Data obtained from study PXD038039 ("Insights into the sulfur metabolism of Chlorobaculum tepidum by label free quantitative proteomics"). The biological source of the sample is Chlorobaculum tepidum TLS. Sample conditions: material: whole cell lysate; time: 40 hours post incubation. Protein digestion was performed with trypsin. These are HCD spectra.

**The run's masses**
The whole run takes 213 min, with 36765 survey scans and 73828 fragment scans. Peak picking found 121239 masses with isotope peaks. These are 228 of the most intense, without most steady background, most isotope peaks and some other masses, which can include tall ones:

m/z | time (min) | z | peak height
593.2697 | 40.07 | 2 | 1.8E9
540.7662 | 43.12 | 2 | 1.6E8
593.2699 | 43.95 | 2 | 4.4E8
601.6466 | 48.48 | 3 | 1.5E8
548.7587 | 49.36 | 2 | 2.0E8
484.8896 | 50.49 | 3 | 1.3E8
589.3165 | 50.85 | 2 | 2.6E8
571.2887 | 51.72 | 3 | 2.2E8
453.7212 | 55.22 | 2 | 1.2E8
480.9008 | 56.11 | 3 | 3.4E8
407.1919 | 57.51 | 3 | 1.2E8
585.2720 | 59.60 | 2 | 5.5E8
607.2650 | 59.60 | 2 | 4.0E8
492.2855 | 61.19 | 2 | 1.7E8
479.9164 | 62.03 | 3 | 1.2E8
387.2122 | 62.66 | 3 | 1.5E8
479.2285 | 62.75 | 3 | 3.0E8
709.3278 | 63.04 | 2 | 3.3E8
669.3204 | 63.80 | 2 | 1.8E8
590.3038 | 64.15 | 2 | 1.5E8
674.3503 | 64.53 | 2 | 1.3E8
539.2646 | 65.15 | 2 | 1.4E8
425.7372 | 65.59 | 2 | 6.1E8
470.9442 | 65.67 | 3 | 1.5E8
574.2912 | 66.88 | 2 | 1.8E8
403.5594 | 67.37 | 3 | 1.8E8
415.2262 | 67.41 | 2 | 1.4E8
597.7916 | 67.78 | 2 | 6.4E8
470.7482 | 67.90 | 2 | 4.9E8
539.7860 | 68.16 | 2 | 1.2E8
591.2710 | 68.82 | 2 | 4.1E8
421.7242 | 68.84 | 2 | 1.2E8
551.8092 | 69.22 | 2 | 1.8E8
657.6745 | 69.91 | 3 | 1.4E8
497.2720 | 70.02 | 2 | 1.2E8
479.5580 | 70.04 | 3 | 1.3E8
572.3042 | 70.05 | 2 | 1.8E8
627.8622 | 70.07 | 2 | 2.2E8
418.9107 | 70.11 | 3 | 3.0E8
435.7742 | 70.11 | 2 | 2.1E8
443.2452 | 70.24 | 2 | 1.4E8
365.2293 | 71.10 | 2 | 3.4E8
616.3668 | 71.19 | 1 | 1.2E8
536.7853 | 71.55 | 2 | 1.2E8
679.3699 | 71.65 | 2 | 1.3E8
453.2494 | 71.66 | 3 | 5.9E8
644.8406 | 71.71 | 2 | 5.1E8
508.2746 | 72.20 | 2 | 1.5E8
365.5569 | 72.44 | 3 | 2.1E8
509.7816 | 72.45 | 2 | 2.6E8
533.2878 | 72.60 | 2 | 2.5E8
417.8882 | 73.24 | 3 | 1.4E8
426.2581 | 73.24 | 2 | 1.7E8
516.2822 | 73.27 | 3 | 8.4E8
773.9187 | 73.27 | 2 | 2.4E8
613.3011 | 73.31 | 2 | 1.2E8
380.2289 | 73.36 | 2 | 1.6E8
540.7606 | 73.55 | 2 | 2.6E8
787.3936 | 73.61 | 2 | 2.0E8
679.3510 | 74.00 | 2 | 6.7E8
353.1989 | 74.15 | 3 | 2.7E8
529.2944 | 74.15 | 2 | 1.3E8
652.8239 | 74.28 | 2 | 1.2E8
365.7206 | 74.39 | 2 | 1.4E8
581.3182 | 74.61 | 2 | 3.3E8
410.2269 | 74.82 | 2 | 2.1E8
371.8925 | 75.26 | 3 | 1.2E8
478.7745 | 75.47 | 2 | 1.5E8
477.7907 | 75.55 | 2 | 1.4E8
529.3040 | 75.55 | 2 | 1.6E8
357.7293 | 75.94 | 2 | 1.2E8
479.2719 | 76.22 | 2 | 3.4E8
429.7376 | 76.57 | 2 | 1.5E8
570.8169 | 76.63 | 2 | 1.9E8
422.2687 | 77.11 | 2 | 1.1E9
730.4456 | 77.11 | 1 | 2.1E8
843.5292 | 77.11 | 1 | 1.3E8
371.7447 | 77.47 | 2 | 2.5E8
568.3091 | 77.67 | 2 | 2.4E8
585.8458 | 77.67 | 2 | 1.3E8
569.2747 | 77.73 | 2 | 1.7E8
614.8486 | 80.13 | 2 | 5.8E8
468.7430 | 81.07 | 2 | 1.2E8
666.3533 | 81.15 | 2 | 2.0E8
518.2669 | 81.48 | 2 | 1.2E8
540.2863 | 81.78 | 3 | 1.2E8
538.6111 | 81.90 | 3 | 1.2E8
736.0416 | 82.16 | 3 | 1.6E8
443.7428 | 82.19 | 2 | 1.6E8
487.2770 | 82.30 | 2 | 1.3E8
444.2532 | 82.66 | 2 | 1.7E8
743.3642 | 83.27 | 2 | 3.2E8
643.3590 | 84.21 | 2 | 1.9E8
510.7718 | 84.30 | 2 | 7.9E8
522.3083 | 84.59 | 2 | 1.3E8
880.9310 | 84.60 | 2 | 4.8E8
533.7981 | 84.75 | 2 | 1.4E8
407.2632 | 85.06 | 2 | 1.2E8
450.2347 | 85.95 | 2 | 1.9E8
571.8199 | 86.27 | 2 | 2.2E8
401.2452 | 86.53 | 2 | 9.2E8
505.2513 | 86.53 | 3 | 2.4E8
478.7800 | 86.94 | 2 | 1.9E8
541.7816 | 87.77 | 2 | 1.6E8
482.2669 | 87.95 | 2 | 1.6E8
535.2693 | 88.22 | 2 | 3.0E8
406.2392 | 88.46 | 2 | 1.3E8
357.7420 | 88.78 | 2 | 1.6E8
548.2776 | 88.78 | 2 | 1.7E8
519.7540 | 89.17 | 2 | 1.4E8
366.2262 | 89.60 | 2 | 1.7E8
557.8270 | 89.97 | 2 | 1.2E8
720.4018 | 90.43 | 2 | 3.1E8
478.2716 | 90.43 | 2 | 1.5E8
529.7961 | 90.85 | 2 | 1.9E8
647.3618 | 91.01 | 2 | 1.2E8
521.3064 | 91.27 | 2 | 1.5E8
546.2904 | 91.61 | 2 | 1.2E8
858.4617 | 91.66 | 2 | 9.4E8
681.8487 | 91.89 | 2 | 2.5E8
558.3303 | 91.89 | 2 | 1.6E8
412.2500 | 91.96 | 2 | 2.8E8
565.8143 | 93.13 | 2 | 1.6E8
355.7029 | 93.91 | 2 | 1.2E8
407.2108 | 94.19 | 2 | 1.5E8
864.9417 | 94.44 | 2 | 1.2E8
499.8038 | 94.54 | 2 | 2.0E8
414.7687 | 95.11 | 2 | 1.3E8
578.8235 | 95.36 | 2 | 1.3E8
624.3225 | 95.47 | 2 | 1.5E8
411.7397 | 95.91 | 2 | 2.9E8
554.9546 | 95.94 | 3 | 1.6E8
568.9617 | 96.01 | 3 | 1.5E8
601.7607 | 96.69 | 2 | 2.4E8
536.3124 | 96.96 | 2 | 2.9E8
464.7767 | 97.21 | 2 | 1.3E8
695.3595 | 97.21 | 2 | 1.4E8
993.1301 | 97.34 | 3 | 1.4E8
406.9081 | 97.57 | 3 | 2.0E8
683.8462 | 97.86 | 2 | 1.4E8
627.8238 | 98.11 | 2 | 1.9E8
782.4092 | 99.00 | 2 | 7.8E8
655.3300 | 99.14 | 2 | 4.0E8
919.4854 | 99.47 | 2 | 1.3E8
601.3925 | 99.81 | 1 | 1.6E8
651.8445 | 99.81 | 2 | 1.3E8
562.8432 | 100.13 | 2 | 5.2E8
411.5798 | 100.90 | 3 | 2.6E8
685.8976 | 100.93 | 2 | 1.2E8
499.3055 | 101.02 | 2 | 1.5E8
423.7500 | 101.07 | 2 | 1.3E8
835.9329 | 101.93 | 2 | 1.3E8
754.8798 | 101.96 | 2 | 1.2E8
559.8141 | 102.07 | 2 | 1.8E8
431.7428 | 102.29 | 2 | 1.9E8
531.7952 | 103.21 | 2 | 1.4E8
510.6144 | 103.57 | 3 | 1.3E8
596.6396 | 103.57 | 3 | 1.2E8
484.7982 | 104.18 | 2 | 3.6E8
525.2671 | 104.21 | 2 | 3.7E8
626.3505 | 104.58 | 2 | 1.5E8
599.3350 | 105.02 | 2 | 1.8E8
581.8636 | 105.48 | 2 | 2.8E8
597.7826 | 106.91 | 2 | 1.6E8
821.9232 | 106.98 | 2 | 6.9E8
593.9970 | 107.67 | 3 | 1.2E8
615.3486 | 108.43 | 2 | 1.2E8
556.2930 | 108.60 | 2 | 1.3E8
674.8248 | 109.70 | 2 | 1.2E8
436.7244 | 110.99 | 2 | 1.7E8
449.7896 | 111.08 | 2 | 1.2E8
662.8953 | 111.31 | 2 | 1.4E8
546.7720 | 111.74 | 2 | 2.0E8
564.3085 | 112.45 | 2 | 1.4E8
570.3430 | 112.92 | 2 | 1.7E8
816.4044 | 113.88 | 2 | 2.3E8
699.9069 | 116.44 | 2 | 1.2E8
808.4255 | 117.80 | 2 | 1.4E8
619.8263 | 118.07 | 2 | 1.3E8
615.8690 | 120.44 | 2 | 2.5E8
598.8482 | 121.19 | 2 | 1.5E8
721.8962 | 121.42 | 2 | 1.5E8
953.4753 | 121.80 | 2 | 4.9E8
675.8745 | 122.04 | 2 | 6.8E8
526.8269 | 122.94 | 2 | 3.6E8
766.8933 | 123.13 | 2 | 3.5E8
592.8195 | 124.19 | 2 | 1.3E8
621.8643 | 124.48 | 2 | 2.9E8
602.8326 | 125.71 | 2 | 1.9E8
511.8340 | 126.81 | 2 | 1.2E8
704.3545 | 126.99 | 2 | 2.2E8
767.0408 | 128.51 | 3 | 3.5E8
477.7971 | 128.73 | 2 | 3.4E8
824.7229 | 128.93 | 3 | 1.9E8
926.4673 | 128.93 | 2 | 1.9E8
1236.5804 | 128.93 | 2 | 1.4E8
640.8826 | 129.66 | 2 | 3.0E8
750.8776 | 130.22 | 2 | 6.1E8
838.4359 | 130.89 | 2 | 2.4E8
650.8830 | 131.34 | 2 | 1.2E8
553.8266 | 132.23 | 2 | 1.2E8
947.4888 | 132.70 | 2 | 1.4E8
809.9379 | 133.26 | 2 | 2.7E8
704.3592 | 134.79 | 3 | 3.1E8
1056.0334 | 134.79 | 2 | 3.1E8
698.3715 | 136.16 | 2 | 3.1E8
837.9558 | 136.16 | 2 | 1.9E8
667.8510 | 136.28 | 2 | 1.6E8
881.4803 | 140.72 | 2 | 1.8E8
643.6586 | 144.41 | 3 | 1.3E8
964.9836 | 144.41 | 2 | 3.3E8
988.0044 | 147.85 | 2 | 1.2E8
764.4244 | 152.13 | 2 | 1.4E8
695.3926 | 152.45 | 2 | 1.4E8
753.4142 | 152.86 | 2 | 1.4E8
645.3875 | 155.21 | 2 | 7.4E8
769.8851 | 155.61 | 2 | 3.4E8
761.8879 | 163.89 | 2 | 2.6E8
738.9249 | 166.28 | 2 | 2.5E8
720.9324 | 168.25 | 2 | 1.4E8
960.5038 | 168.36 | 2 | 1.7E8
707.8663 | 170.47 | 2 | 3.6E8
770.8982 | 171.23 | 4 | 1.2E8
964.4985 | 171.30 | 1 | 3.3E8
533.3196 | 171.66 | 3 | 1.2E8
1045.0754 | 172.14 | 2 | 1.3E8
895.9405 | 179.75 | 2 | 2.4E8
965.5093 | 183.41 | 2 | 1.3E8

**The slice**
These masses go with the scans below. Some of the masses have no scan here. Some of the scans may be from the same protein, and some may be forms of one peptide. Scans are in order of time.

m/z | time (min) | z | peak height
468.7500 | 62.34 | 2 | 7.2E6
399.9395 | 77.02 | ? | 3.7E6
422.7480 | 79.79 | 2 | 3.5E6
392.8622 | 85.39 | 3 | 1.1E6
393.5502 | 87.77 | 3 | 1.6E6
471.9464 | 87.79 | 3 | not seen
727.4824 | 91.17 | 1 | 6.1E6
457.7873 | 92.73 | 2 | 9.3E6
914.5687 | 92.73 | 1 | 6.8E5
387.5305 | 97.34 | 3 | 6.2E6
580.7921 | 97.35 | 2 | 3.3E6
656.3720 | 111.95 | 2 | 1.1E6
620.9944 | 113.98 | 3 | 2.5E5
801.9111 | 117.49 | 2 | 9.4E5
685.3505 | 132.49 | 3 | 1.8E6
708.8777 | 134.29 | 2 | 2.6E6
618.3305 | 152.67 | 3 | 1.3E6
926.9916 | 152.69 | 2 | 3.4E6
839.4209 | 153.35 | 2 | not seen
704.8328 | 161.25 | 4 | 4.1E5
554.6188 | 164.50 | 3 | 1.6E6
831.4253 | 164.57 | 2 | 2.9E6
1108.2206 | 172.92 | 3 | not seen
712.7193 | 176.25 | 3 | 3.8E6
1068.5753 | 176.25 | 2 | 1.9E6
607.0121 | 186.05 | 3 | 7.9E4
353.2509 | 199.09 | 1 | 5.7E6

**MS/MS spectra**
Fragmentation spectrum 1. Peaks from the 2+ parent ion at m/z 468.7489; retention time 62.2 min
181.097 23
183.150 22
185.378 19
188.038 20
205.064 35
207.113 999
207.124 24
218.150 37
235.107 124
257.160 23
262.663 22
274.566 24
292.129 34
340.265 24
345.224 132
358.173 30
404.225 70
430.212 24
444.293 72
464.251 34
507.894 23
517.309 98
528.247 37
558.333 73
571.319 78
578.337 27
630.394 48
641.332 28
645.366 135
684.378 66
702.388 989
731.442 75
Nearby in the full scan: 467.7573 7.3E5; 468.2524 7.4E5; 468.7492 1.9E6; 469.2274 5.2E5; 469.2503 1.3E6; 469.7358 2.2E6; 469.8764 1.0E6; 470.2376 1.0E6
Suggested sequence: SFGSNVAVR (confidence 0.99)
Annotation:
181.097 23 ?
183.150 22 ?
185.378 19 ?
188.038 20 ?
205.064 35 ?
207.113 999 a2
207.124 24 ?
218.150 37 ?
235.107 124 b2
257.160 23 y2-NH3
262.663 22 ?
274.566 24 ?
292.129 34 b3
340.265 24 ?
345.224 132 y3
358.173 30 int GSNV
404.225 70 ?
430.212 24 ?
444.293 72 y4
464.251 34 ?
507.894 23 ?
517.309 98 ?
528.247 37 ?
558.333 73 y5
571.319 78 ?
578.337 27 ?
630.394 48 ?
641.332 28 ?
645.366 135 y6
684.378 66 y7-H2O
702.388 989 y7
731.442 75 ?

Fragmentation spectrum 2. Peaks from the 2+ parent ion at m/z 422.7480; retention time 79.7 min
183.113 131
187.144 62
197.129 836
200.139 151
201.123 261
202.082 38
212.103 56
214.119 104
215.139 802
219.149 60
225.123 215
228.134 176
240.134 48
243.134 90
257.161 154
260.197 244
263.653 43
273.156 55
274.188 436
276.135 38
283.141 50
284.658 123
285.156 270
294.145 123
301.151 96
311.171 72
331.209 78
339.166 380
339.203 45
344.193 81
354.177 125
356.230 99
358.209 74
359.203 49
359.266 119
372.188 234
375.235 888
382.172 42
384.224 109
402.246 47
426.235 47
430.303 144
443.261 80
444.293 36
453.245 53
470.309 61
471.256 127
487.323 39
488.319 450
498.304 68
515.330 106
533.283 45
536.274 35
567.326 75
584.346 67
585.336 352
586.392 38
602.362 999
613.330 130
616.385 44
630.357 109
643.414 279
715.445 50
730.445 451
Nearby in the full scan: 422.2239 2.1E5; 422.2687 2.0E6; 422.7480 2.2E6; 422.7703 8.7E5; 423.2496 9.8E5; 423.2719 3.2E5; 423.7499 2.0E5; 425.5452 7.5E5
Suggested sequence: ELNLTVR (confidence 0.99)
Annotation:
183.113 131 ?
187.144 62 ?
197.129 836 ?
200.139 151 int LN-CO
201.123 261 ?
202.082 38 ?
212.103 56 ?
214.119 104 ?
215.139 802 a2
219.149 60 ?
225.123 215 b2-H2O
228.134 176 int LN
240.134 48 ?
243.134 90 b2
257.161 154 y2-NH3
260.197 244 ?
263.653 43 ?
273.156 55 ?
274.188 436 y2
276.135 38 ?
283.141 50 ?
284.658 123 ?
285.156 270 ?
294.145 123 ?
301.151 96 ?
311.171 72 ?
331.209 78 ?
339.166 380 b3-H2O
339.203 45 ?
344.193 81 ?
354.177 125 ?
356.230 99 ?
358.209 74 y3-NH3
359.203 49 ?
359.266 119 ?
372.188 234 ?
375.235 888 y3
382.172 42 ?
384.224 109 ?
402.246 47 ?
426.235 47 ?
430.303 144 ?
443.261 80 ?
444.293 36 ?
453.245 53 ?
470.309 61 y4-H2O
471.256 127 ?
487.323 39 ?
488.319 450 y4
498.304 68 ?
515.330 106 ?
533.283 45 ?
536.274 35 ?
567.326 75 ?
584.346 67 y5-H2O
585.336 352 y5-NH3
586.392 38 ?
602.362 999 y5
613.330 130 ?
616.385 44 ?
630.357 109 ?
643.414 279 ?
715.445 50 y6
730.445 451 ?
Probably mixed in: LSGGVAVLK/2 at m/z 422.27, with b2 201.123, y2 260.197, y3 359.266, y4 430.303, y6 586.392, y7 643.414, y8 730.445

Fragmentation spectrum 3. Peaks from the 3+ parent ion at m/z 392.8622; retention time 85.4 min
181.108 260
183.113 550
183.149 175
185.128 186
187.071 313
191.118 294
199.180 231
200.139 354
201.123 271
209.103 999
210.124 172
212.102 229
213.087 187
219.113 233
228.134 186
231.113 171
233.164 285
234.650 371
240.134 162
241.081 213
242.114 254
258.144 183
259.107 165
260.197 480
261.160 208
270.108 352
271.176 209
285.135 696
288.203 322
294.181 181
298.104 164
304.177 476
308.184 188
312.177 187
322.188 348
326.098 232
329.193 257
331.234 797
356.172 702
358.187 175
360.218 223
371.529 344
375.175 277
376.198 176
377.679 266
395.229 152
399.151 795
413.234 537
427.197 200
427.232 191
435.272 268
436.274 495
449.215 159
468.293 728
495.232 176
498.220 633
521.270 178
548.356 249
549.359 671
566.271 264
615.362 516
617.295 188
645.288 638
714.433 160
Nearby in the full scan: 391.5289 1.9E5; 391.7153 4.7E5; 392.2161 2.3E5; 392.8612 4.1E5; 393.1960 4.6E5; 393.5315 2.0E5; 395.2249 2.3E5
Suggested sequence: M(ox)GEEVFHALK (confidence 0.99)
Annotation:
181.108 260 ?
183.113 550 ?
183.149 175 ?
185.128 186 ?
187.071 313 ?
191.118 294 ?
199.180 231 ?
200.139 354 ?
201.123 271 ?
209.103 999 ?
210.124 172 ?
212.102 229 ?
213.087 187 ?
219.113 233 ?
228.134 186 ?
231.113 171 ?
233.164 285 ?
234.650 371 y4 2+
240.134 162 ?
241.081 213 ?
242.114 254 ?
258.144 183 ?
259.107 165 ?
260.197 480 y2
261.160 208 ?
270.108 352 b3-CH4SO
271.176 209 ?
285.135 696 ?
288.203 322 ?
294.181 181 ?
298.104 164 ?
304.177 476 ?
308.184 188 y5 2+
312.177 187 ?
322.188 348 ?
326.098 232 ?
329.193 257 ?
331.234 797 y3
356.172 702 ?
358.187 175 ?
360.218 223 ?
371.529 344 p-CH4SO 3+
375.175 277 ?
376.198 176 ?
377.679 266 ?
395.229 152 ?
399.151 795 b4-CH4SO
413.234 537 y7-H2O 2+
427.197 200 ?
427.232 191 ?
435.272 268 ?
436.274 495 ?
449.215 159 ?
468.293 728 y4
495.232 176 ?
498.220 633 b5-CH4SO
521.270 178 ?
548.356 249 ?
549.359 671 ?
566.271 264 ?
615.362 516 y5
617.295 188 ?
645.288 638 b6-CH4SO
714.433 160 y6

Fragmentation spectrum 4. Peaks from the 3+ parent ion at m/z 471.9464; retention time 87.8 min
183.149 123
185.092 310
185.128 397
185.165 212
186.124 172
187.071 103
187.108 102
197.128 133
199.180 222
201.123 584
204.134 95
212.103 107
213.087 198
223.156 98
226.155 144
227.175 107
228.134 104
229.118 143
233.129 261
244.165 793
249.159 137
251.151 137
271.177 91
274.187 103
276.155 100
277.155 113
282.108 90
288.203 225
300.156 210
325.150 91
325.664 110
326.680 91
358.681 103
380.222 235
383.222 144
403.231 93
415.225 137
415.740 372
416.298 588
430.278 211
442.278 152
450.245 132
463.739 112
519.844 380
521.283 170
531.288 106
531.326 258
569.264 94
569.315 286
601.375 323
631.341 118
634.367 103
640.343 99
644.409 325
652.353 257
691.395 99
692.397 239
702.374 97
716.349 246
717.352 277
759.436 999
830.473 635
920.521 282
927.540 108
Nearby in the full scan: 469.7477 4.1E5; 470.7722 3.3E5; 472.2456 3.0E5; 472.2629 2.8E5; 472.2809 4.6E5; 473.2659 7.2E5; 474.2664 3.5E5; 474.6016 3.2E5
Suggested sequence: no reliable match

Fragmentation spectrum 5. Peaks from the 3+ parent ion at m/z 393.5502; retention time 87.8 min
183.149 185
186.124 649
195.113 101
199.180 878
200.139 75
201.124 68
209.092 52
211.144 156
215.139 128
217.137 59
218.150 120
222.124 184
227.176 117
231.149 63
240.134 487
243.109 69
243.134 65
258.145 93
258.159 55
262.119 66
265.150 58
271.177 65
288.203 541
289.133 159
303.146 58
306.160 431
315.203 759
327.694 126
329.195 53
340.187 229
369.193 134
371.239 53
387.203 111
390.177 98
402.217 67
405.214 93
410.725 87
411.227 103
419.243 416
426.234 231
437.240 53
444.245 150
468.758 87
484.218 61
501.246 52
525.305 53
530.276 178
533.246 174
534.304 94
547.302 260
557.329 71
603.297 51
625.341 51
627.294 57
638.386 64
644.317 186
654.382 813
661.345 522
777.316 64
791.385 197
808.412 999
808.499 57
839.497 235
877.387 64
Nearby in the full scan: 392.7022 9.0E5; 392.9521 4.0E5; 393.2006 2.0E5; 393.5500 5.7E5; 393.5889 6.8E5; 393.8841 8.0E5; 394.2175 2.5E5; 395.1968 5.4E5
Suggested sequence: IEKFNQLMR (confidence 0.99)
Annotation:
183.149 185 ?
186.124 649 ?
195.113 101 ?
199.180 878 ?
200.139 75 ?
201.124 68 ?
209.092 52 ?
211.144 156 ?
215.139 128 a2
217.137 59 ?
218.150 120 ?
222.124 184 ?
227.176 117 ?
231.149 63 ?
240.134 487 ?
243.109 69 ?
243.134 65 b2
258.145 93 ?
258.159 55 ?
262.119 66 ?
265.150 58 ?
271.177 65 ?
288.203 541 ?
289.133 159 y2-NH3
303.146 58 ?
306.160 431 y2
315.203 759 ?
327.694 126 ?
329.195 53 ?
340.187 229 ?
369.193 134 ?
371.239 53 ?
387.203 111 int EKF-H2O
390.177 98 int FNQ
402.217 67 y3-NH3
405.214 93 int EKF
410.725 87 ?
411.227 103 ?
419.243 416 y3
426.234 231 ?
437.240 53 b7 2+
444.245 150 ?
468.758 87 y7 2+
484.218 61 ?
501.246 52 ?
525.305 53 ?
530.276 178 y4-NH3
533.246 174 ?
534.304 94 ?
547.302 260 y4
557.329 71 ?
603.297 51 ?
625.341 51 ?
627.294 57 ?
638.386 64 ?
644.317 186 y5-NH3
654.382 813 ?
661.345 522 y5
777.316 64 ?
791.385 197 y6-NH3
808.412 999 y6
808.499 57 ?
839.497 235 ?
877.387 64 ?
Probably mixed in: LIIGKPIEPAK/3 at m/z 393.59, with y2 218.150, b2 227.176, y3 315.203, y4 444.245, y5 557.329, y6 654.382, y8 839.497

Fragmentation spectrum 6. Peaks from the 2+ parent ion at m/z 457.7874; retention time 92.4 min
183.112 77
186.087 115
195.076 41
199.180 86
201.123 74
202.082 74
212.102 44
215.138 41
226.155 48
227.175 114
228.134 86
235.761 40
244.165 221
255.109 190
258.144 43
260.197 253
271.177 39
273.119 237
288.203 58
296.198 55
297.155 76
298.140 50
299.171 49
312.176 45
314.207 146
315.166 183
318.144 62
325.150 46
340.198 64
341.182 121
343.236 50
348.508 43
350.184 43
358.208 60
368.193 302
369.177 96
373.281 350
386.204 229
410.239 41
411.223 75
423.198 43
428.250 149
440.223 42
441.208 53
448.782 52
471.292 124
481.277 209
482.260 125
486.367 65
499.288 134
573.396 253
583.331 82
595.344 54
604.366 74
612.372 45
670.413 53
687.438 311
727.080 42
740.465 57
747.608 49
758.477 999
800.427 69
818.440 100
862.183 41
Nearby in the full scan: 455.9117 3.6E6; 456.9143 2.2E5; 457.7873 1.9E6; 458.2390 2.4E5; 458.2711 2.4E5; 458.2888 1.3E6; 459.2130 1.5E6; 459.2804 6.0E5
Suggested sequence: GVANSILIK (confidence 0.99)
Annotation:
183.112 77 ?
186.087 115 ?
195.076 41 ?
199.180 86 ?
201.123 74 ?
202.082 74 ?
212.102 44 ?
215.138 41 ?
226.155 48 ?
227.175 114 ?
228.134 86 b3
235.761 40 ?
244.165 221 ?
255.109 190 int ANS-H2O
258.144 43 ?
260.197 253 y2
271.177 39 ?
273.119 237 int ANS
288.203 58 ?
296.198 55 int SIL-H2O
297.155 76 int NSI-H2O
298.140 50 ?
299.171 49 ?
312.176 45 ?
314.207 146 int SIL
315.166 183 int NSI
318.144 62 ?
325.150 46 b4-NH3
340.198 64 ?
341.182 121 ?
343.236 50 ?
348.508 43 ?
350.184 43 ?
358.208 60 ?
368.193 302 ?
369.177 96 ?
373.281 350 y3
386.204 229 int ANSI
410.239 41 ?
411.223 75 ?
423.198 43 ?
428.250 149 int NSIL
440.223 42 ?
441.208 53 ?
448.782 52 p-H2O 2+
471.292 124 ?
481.277 209 ?
482.260 125 ?
486.367 65 y4
499.288 134 ?
573.396 253 y5
583.331 82 ?
595.344 54 ?
604.366 74 ?
612.372 45 ?
670.413 53 y6-NH3
687.438 311 y6
727.080 42 ?
740.465 57 y7-H2O
747.608 49 ?
758.477 999 y7
800.427 69 ?
818.440 100 ?
862.183 41 ?

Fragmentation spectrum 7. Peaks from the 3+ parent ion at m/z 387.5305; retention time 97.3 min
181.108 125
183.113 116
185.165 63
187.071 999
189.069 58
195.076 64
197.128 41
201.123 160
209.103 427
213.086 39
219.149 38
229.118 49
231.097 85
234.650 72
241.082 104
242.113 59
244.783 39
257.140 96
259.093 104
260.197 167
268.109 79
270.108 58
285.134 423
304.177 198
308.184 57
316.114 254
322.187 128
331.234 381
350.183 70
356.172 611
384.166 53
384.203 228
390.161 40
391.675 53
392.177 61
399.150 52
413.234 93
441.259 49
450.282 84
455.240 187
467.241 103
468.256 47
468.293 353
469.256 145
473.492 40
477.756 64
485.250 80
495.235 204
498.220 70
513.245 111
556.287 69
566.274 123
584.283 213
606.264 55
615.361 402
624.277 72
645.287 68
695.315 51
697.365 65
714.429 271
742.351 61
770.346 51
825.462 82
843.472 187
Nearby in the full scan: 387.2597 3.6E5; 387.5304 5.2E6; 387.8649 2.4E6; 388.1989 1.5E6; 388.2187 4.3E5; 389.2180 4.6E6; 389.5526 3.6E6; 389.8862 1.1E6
Compared with scan 3, the neutral mass is about 16.00 Da lighter. The peaks in common include that scan's y2, y3, y4, y4 2+, y5, y5 2+ and y6.
Suggested sequence: MGEEVFHALK (confidence 0.99)
Annotation:
181.108 125 ?
183.113 116 ?
185.165 63 ?
187.071 999 ?
189.069 58 b2
195.076 64 ?
197.128 41 ?
201.123 160 ?
209.103 427 ?
213.086 39 ?
219.149 38 ?
229.118 49 ?
231.097 85 ?
234.650 72 y4 2+
241.082 104 ?
242.113 59 ?
244.783 39 ?
257.140 96 ?
259.093 104 ?
260.197 167 y2
268.109 79 ?
270.108 58 ?
285.134 423 ?
304.177 198 ?
308.184 57 y5 2+
316.114 254 int GEE
322.187 128 int HAL
331.234 381 y3
350.183 70 ?
356.172 611 int FHA
384.166 53 ?
384.203 228 int VFH
390.161 40 ?
391.675 53 ?
392.177 61 ?
399.150 52 ?
413.234 93 y7-H2O 2+
441.259 49 ?
450.282 84 y4-H2O
455.240 187 int VFHA
467.241 103 ?
468.256 47 ?
468.293 353 y4
469.256 145 int FHAL
473.492 40 ?
477.756 64 y8-H2O 2+
485.250 80 ?
495.235 204 ?
498.220 70 ?
513.245 111 int EVFH
556.287 69 ?
566.274 123 ?
584.283 213 ?
606.264 55 ?
615.361 402 y5
624.277 72 ?
645.287 68 ?
695.315 51 ?
697.365 65 ?
714.429 271 y6
742.351 61 ?
770.346 51 ?
825.462 82 y7-H2O
843.472 187 y7

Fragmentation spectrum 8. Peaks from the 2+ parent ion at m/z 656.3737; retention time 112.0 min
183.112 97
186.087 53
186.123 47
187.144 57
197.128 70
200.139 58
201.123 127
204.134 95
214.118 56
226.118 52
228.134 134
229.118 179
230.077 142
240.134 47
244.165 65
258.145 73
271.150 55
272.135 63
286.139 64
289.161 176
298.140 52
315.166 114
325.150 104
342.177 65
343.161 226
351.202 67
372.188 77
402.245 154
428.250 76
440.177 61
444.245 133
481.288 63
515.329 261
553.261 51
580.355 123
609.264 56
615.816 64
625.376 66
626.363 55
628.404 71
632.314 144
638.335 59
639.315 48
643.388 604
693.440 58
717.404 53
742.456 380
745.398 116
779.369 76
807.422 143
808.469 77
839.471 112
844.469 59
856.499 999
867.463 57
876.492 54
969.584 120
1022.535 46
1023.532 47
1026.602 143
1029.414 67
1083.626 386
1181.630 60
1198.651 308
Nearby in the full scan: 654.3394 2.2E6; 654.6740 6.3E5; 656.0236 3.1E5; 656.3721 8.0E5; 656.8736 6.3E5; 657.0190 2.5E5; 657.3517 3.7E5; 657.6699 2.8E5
Suggested sequence: LDGGINVQLINR (confidence 0.99)
Annotation:
183.112 97 ?
186.087 53 ?
186.123 47 int NV-CO
187.144 57 ?
197.128 70 ?
200.139 58 int IN-CO
201.123 127 a2
204.134 95 ?
214.118 56 int NV
226.118 52 ?
228.134 134 int IN
229.118 179 b2
230.077 142 int DGG
240.134 47 ?
244.165 65 ?
258.145 73 a3
271.150 55 ?
272.135 63 y2-NH3
286.139 64 b3
289.161 176 y2
298.140 52 ?
315.166 114 a4
325.150 104 b4-H2O
342.177 65 int NVQ
343.161 226 b4
351.202 67 ?
372.188 77 ?
402.245 154 y3
428.250 76 ?
440.177 61 ?
444.245 133 ?
481.288 63 ?
515.329 261 y4
553.261 51 b6-NH3
580.355 123 ?
609.264 56 ?
615.816 64 ?
625.376 66 ?
626.363 55 y5-NH3
628.404 71 ?
632.314 144 ?
638.335 59 ?
639.315 48 ?
643.388 604 y5
693.440 58 ?
717.404 53 ?
742.456 380 y6
745.398 116 ?
779.369 76 ?
807.422 143 ?
808.469 77 ?
839.471 112 y7-NH3
844.469 59 ?
856.499 999 y7
867.463 57 ?
876.492 54 ?
969.584 120 y8
1022.535 46 ?
1023.532 47 ?
1026.602 143 y9
1029.414 67 ?
1083.626 386 y10
1181.630 60 y11-NH3
1198.651 308 y11
Probably mixed in: NRPLVLDKGDDDEFFGK/3 at m/z 655.66, with y2 204.134, b2 271.150, y3 351.202, b4 481.288, b5 580.355, b6 693.440, b7 808.469, y9 1029.414

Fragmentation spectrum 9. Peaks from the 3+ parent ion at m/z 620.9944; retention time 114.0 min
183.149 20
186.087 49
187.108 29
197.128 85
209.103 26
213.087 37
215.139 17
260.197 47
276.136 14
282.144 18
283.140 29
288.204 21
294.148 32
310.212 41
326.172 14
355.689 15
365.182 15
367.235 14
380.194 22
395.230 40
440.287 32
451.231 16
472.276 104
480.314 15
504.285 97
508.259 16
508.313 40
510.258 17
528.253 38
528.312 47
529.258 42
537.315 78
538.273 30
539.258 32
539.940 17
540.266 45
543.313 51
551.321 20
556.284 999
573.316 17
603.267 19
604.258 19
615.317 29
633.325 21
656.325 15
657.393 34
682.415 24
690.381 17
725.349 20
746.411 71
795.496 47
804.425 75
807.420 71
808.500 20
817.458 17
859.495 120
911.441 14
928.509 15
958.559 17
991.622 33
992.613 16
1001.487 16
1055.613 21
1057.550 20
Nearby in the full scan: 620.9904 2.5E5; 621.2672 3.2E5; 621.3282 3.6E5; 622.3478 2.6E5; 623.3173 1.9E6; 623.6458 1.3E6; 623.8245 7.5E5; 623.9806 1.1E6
Suggested sequence: LKGLSTGVGDEGGFAPDLK (confidence 0.90)
Annotation:
183.149 20 ?
186.087 49 ?
187.108 29 ?
197.128 85 ?
209.103 26 ?
213.087 37 ?
215.139 17 ?
260.197 47 y2
276.136 14 ?
282.144 18 ?
283.140 29 ?
288.204 21 ?
294.148 32 ?
310.212 41 ?
326.172 14 ?
355.689 15 ?
365.182 15 ?
367.235 14 ?
380.194 22 ?
395.230 40 ?
440.287 32 ?
451.231 16 ?
472.276 104 y4
480.314 15 ?
504.285 97 ?
508.259 16 ?
508.313 40 ?
510.258 17 ?
528.253 38 ?
528.312 47 ?
529.258 42 ?
537.315 78 ?
538.273 30 ?
539.258 32 ?
539.940 17 ?
540.266 45 ?
543.313 51 y5
551.321 20 ?
556.284 999 ?
573.316 17 ?
603.267 19 ?
604.258 19 ?
615.317 29 p-NH3 3+
633.325 21 ?
656.325 15 ?
657.393 34 b7
682.415 24 ?
690.381 17 y6
725.349 20 y15 2+
746.411 71 ?
795.496 47 ?
804.425 75 y8
807.420 71 ?
808.500 20 ?
817.458 17 ?
859.495 120 ?
911.441 14 ?
928.509 15 b10
958.559 17 ?
991.622 33 ?
992.613 16 ?
1001.487 16 ?
1055.613 21 ?
1057.550 20 b11
Probably mixed in: ANPVLLEPIM(ox)K/2 at m/z 620.85, with b2 186.087, b3 283.140, y2 294.148, y4 504.285, y5 633.325, y6 746.411, y7 859.495, y8 958.559, y9 1055.613

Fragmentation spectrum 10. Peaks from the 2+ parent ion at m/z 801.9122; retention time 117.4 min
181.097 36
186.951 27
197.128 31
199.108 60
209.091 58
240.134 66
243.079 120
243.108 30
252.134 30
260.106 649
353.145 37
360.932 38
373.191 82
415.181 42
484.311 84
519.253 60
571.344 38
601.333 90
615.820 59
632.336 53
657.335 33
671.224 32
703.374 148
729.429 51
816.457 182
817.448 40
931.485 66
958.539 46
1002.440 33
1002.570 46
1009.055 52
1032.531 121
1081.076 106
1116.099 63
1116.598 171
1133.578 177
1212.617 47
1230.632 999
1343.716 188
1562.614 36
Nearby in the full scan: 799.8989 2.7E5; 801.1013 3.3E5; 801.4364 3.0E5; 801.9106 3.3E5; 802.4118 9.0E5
Suggested sequence: MQLPTTDIAIQTDR (confidence 0.99)
Annotation:
181.097 36 int PT-H2O
186.951 27 ?
197.128 31 ?
199.108 60 int PT
209.091 58 ?
240.134 66 ?
243.079 120 b2-NH3
243.108 30 ?
252.134 30 ?
260.106 649 b2
353.145 37 ?
360.932 38 ?
373.191 82 b3
415.181 42 int PTTD
484.311 84 ?
519.253 60 y4
571.344 38 ?
601.333 90 ?
615.820 59 y11 2+
632.336 53 y5
657.335 33 ?
671.224 32 ?
703.374 148 y6
729.429 51 ?
816.457 182 y7
817.448 40 ?
931.485 66 y8
958.539 46 ?
1002.440 33 ?
1002.570 46 ?
1009.055 52 ?
1032.531 121 y9
1081.076 106 ?
1116.099 63 ?
1116.598 171 ?
1133.578 177 y10
1212.617 47 ?
1230.632 999 y11
1343.716 188 y12
1562.614 36 ?

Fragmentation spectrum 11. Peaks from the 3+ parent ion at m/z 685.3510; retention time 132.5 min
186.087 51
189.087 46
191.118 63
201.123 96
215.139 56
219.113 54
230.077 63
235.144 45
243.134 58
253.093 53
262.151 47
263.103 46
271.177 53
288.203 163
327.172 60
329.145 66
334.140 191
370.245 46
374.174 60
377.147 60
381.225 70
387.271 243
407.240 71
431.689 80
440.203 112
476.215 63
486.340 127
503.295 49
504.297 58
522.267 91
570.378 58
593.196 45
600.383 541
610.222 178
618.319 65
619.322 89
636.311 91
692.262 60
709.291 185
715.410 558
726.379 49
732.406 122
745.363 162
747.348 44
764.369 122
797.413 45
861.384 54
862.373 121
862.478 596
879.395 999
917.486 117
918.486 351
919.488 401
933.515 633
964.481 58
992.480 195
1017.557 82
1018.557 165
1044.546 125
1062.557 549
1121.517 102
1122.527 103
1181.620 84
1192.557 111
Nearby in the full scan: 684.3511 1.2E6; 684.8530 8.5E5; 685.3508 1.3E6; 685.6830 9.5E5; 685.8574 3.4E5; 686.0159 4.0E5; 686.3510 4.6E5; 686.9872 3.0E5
Suggested sequence: GIVHDNQDIEAFDNVVIR (confidence 0.99)
Annotation:
186.087 51 ?
189.087 46 ?
191.118 63 int AF-CO
201.123 96 ?
215.139 56 int IE-CO
219.113 54 int AF
230.077 63 int DN
235.144 45 ?
243.134 58 int IE
253.093 53 int HD
262.151 47 ?
263.103 46 int FD
271.177 53 y2-NH3
288.203 163 y2
327.172 60 ?
329.145 66 int DNV
334.140 191 int AFD
370.245 46 y3-NH3
374.174 60 b7-NH3 2+
377.147 60 int FDN
381.225 70 ?
387.271 243 y3
407.240 71 b4
431.689 80 b8-NH3 2+
440.203 112 b8 2+
476.215 63 int FDNV
486.340 127 y4
503.295 49 ?
504.297 58 ?
522.267 91 b5
570.378 58 ?
593.196 45 ?
600.383 541 y5
610.222 178 ?
618.319 65 ?
619.322 89 ?
636.311 91 b6
692.262 60 ?
709.291 185 ?
715.410 558 y6
726.379 49 ?
732.406 122 ?
745.363 162 ?
747.348 44 b7-NH3
764.369 122 b7
797.413 45 ?
861.384 54 b8-H2O
862.373 121 b8-NH3
862.478 596 y7
879.395 999 b8
917.486 117 ?
918.486 351 ?
919.488 401 ?
933.515 633 y8
964.481 58 a9
992.480 195 b9
1017.557 82 ?
1018.557 165 ?
1044.546 125 y9-H2O
1062.557 549 y9
1121.517 102 b10
1122.527 103 b10 isotope
1181.620 84 ?
1192.557 111 b11

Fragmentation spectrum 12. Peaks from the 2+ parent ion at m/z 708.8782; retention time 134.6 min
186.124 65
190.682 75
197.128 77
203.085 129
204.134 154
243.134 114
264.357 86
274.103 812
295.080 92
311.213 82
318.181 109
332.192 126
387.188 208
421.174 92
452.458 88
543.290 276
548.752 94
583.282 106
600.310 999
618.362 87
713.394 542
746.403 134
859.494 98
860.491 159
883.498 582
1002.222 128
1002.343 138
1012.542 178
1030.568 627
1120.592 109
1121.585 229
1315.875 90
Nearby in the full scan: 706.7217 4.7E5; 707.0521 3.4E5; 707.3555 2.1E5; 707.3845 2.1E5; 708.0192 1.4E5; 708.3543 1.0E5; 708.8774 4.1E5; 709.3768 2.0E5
Suggested sequence: SGEIFGLLGPNGAGK (confidence 0.99)
Annotation:
186.124 65 y2-H2O
190.682 75 ?
197.128 77 ?
203.085 129 ?
204.134 154 y2
243.134 114 int EI
264.357 86 ?
274.103 812 b3
295.080 92 ?
311.213 82 ?
318.181 109 int IFG
332.192 126 y4
387.188 208 b4
421.174 92 ?
452.458 88 ?
543.290 276 y6
548.752 94 ?
583.282 106 y7-NH3
600.310 999 y7
618.362 87 ?
713.394 542 y8
746.403 134 ?
859.494 98 ?
860.491 159 ?
883.498 582 y10
1002.222 128 ?
1002.343 138 ?
1012.542 178 ?
1030.568 627 y11
1120.592 109 ?
1121.585 229 ?
1315.875 90 ?

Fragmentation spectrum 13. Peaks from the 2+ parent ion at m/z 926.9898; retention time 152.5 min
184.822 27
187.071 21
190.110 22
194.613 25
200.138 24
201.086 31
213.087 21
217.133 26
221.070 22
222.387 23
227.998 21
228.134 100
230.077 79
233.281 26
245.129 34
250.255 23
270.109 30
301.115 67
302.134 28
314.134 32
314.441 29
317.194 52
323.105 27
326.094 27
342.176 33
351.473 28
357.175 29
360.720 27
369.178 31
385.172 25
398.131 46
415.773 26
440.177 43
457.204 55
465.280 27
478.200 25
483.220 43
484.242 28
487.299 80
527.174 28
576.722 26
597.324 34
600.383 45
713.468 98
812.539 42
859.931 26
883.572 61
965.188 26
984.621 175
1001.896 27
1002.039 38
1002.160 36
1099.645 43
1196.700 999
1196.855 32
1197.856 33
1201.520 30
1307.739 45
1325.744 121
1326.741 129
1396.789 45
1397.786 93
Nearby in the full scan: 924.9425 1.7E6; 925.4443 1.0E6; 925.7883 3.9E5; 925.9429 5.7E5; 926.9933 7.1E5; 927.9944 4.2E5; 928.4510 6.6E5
Suggested sequence: GGLNDAEPDTAVLLGLAAR (confidence 0.99)
Annotation:
184.822 27 ?
187.071 21 int DA
190.110 22 ?
194.613 25 ?
200.138 24 a3
201.086 31 int AE
213.087 21 int PD
217.133 26 ?
221.070 22 ?
222.387 23 ?
227.998 21 ?
228.134 100 b3
230.077 79 int ND
233.281 26 ?
245.129 34 ?
250.255 23 ?
270.109 30 ?
301.115 67 int NDA
302.134 28 ?
314.134 32 int PDT
314.441 29 ?
317.194 52 y3
323.105 27 ?
326.094 27 ?
342.176 33 b4
351.473 28 ?
357.175 29 ?
360.720 27 ?
369.178 31 ?
385.172 25 int PDTA
398.131 46 ?
415.773 26 ?
440.177 43 b5-NH3
457.204 55 b5
465.280 27 ?
478.200 25 ?
483.220 43 ?
484.242 28 int PDTAV
487.299 80 y5
527.174 28 ?
576.722 26 ?
597.324 34 int PDTAVL
600.383 45 y6
713.468 98 y7
812.539 42 y8
859.931 26 ?
883.572 61 y9
965.188 26 ?
984.621 175 y10
1001.896 27 ?
1002.039 38 ?
1002.160 36 ?
1099.645 43 y11
1196.700 999 y12
1196.855 32 ?
1197.856 33 ?
1201.520 30 ?
1307.739 45 y13-H2O
1325.744 121 y13
1326.741 129 y13 isotope
1396.789 45 y14
1397.786 93 ?

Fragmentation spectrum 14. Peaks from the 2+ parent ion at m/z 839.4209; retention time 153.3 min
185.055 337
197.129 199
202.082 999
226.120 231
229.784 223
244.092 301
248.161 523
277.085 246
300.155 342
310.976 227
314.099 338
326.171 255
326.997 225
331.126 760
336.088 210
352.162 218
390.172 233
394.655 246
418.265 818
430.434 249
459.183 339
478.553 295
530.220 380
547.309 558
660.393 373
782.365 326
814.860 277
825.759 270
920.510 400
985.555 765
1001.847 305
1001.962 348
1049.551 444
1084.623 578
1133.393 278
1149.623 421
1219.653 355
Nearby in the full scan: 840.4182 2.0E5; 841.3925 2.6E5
Suggested sequence: SNEQAVEM(ox)ILEGITK (confidence 0.99)
Annotation:
185.055 337 b2-NH3
197.129 199 ?
202.082 999 b2
226.120 231 ?
229.784 223 ?
244.092 301 int NE
248.161 523 y2
277.085 246 int EM(ox)
300.155 342 int AVE
310.976 227 ?
314.099 338 b3-NH3
326.171 255 ?
326.997 225 ?
331.126 760 b3
336.088 210 ?
352.162 218 ?
390.172 233 int EM(ox)I
394.655 246 ?
418.265 818 y4
430.434 249 ?
459.183 339 b4
478.553 295 ?
530.220 380 b5
547.309 558 y5
660.393 373 y6
782.365 326 ?
814.860 277 ?
825.759 270 ?
920.510 400 y8
985.555 765 y9-CH4SO
1001.847 305 ?
1001.962 348 ?
1049.551 444 y9
1084.623 578 y10-CH4SO
1133.393 278 ?
1149.623 421 ?
1219.653 355 y11

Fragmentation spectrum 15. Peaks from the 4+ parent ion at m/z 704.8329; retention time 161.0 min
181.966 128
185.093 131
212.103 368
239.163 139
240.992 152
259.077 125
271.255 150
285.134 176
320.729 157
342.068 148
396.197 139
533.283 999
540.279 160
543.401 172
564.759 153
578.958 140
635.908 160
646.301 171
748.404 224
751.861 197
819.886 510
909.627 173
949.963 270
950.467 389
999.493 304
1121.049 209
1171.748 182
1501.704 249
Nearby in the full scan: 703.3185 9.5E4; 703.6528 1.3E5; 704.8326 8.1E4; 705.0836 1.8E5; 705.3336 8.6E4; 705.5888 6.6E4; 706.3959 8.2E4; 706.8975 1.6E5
Suggested sequence: AGTESMNQVFIHFAGEFSDSKPNFR (confidence 0.90)
Annotation:
181.966 128 ?
185.093 131 ?
212.103 368 b3-H2O
239.163 139 ?
240.992 152 ?
259.077 125 ?
271.255 150 ?
285.134 176 int HF
320.729 157 ?
342.068 148 ?
396.197 139 ?
533.283 999 y4
540.279 160 ?
543.401 172 ?
564.759 153 ?
578.958 140 ?
635.908 160 ?
646.301 171 ?
748.404 224 y6
751.861 197 ?
819.886 510 y14 2+
909.627 173 ?
949.963 270 y16 2+
950.467 389 y8
999.493 304 y17 2+
1121.049 209 ?
1171.748 182 ?
1501.704 249 y13

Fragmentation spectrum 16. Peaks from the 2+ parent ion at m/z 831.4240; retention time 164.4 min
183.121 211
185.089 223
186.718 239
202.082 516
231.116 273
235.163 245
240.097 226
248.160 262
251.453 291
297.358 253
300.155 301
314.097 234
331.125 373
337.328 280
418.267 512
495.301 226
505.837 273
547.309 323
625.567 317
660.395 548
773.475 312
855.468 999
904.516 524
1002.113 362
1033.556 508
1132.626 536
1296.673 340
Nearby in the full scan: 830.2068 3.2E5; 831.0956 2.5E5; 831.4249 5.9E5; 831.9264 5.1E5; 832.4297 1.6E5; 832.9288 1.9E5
Against scan 14, the neutral mass is about 15.99 Da lighter. The peaks in common include that scan's b2, b3, y2, y4, y5 and y6. Moved by the same mass: scan 14's y8 to 904.516, y9 to 1033.556.
Suggested sequence: SNEQAVEMILEGITK (confidence 0.99)
Annotation:
183.121 211 ?
185.089 223 ?
186.718 239 ?
202.082 516 b2
231.116 273 ?
235.163 245 ?
240.097 226 ?
248.160 262 y2
251.453 291 ?
297.358 253 ?
300.155 301 int AVE
314.097 234 b3-NH3
331.125 373 b3
337.328 280 ?
418.267 512 y4
495.301 226 ?
505.837 273 ?
547.309 323 y5
625.567 317 ?
660.395 548 y6
773.475 312 y7
855.468 999 ?
904.516 524 y8
1002.113 362 ?
1033.556 508 y9
1132.626 536 y10
1296.673 340 ?

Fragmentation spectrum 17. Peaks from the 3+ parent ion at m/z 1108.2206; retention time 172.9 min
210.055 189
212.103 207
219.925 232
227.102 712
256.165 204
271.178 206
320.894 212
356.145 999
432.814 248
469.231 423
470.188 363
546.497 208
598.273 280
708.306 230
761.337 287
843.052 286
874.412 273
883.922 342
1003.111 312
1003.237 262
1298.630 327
Suggested sequence: no reliable match

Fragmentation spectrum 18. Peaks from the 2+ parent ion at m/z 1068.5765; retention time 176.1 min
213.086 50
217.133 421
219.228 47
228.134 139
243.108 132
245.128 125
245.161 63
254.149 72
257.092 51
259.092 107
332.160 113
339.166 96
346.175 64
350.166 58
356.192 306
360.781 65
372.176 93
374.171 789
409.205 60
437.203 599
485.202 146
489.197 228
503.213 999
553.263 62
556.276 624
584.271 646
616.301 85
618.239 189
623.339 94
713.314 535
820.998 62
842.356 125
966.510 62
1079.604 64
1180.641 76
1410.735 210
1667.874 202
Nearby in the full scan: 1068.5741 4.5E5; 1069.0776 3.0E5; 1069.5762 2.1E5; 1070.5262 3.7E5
Suggested sequence: LNQIGTVTETLETIELAYK (confidence 0.90)
Annotation:
213.086 50 ?
217.133 421 ?
219.228 47 ?
228.134 139 b2
243.108 132 ?
245.128 125 ?
245.161 63 ?
254.149 72 ?
257.092 51 ?
259.092 107 ?
332.160 113 ?
339.166 96 b3-NH3
346.175 64 ?
350.166 58 ?
356.192 306 b3
360.781 65 ?
372.176 93 ?
374.171 789 ?
409.205 60 ?
437.203 599 ?
485.202 146 ?
489.197 228 ?
503.213 999 ?
553.263 62 ?
556.276 624 ?
584.271 646 ?
616.301 85 ?
618.239 189 ?
623.339 94 y5
713.314 535 ?
820.998 62 ?
842.356 125 ?
966.510 62 y8
1079.604 64 y9
1180.641 76 y10
1410.735 210 y12
1667.874 202 y15

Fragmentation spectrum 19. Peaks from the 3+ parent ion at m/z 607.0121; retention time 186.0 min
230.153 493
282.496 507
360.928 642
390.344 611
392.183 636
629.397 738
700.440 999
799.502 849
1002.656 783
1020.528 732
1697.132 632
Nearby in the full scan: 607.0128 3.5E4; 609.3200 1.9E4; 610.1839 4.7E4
Suggested sequence: IYDLLAETTVAVLLER (confidence 0.90)
Annotation:
230.153 493 ?
282.496 507 ?
360.928 642 ?
390.344 611 ?
392.183 636 b3
629.397 738 y5
700.440 999 y6
799.502 849 y7
1002.656 783 ?
1020.528 732 b9
1697.132 632 ?

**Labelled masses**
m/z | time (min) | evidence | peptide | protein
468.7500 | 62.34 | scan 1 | SFGSNVAVR | ABC-type drug export system, ATP-binding protein (Q8KFY6)
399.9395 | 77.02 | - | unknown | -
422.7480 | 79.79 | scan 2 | ELNLTVR | ABC-type drug export system, ATP-binding protein (Q8KFY6)
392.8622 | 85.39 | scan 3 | M(ox)GEEVFHALK | eno1
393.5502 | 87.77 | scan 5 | IEKFNQLMR | eno1
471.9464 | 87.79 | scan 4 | unknown | -
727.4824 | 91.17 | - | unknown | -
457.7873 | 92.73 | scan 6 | GVANSILIK | eno1
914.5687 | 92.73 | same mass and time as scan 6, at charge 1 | GVANSILIK | eno1
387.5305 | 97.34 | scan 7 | MGEEVFHALK | eno1
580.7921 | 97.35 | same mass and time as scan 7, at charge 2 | MGEEVFHALK | eno1
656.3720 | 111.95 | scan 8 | LDGGINVQLINR | LPS export ABC transporter periplasmic protein LptC (Q8KFR9)
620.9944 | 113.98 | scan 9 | LKGLSTGVGDEGGFAPDLK | eno1
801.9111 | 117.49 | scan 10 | MQLPTTDIAIQTDR | ABC-type drug export system, ATP-binding protein (Q8KFY6)
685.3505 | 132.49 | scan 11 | GIVHDNQDIEAFDNVVIR | LPS export ABC transporter periplasmic protein LptC (Q8KFR9)
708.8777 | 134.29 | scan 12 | SGEIFGLLGPNGAGK | ABC-type drug export system, ATP-binding protein (Q8KFY6)
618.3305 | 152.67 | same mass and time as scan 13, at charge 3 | GGLNDAEPDTAVLLGLAAR | Transporter (Q8KFD2)
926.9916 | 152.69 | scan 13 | GGLNDAEPDTAVLLGLAAR | Transporter (Q8KFD2)
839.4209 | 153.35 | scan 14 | SNEQAVEM(ox)ILEGITK | eno1
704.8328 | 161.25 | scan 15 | AGTESMNQVFIHFAGEFSDSKPNFR | ABC-type drug export system, ATP-binding protein (Q8KFY6)
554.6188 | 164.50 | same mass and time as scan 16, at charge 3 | SNEQAVEMILEGITK | eno1
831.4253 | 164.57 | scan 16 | SNEQAVEMILEGITK | eno1
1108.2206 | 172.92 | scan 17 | unknown | -
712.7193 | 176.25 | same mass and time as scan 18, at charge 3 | LNQIGTVTETLETIELAYK | eno1
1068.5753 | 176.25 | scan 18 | LNQIGTVTETLETIELAYK | eno1
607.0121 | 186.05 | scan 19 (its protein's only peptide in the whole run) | IYDLLAETTVAVLLER | Rrf2 family protein (Q8KF07) (rests on one peptide)
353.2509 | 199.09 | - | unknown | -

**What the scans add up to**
- Scans 1, 2, 10, 12 and 15: 5 peptides of ABC-type drug export system, ATP-binding protein (CT0184, Q8KFY6). These scans cover residues 1-14, 18-48 and 232-256 of its 269 residues.
- Scans 3, 5, 6, 7, 9, 14, 16 and 18: 6 peptides of Enolase 1 (eno1, Q8KB35). These scans cover residues 180-189, 194-227, 329-356 and 398-406 of its 427 residues.
- Scans 8 and 11: 2 peptides of LPS export ABC transporter periplasmic protein LptC (CT0253, Q8KFR9). These scans cover residues 41-52 and 64-81 of its 143 residues.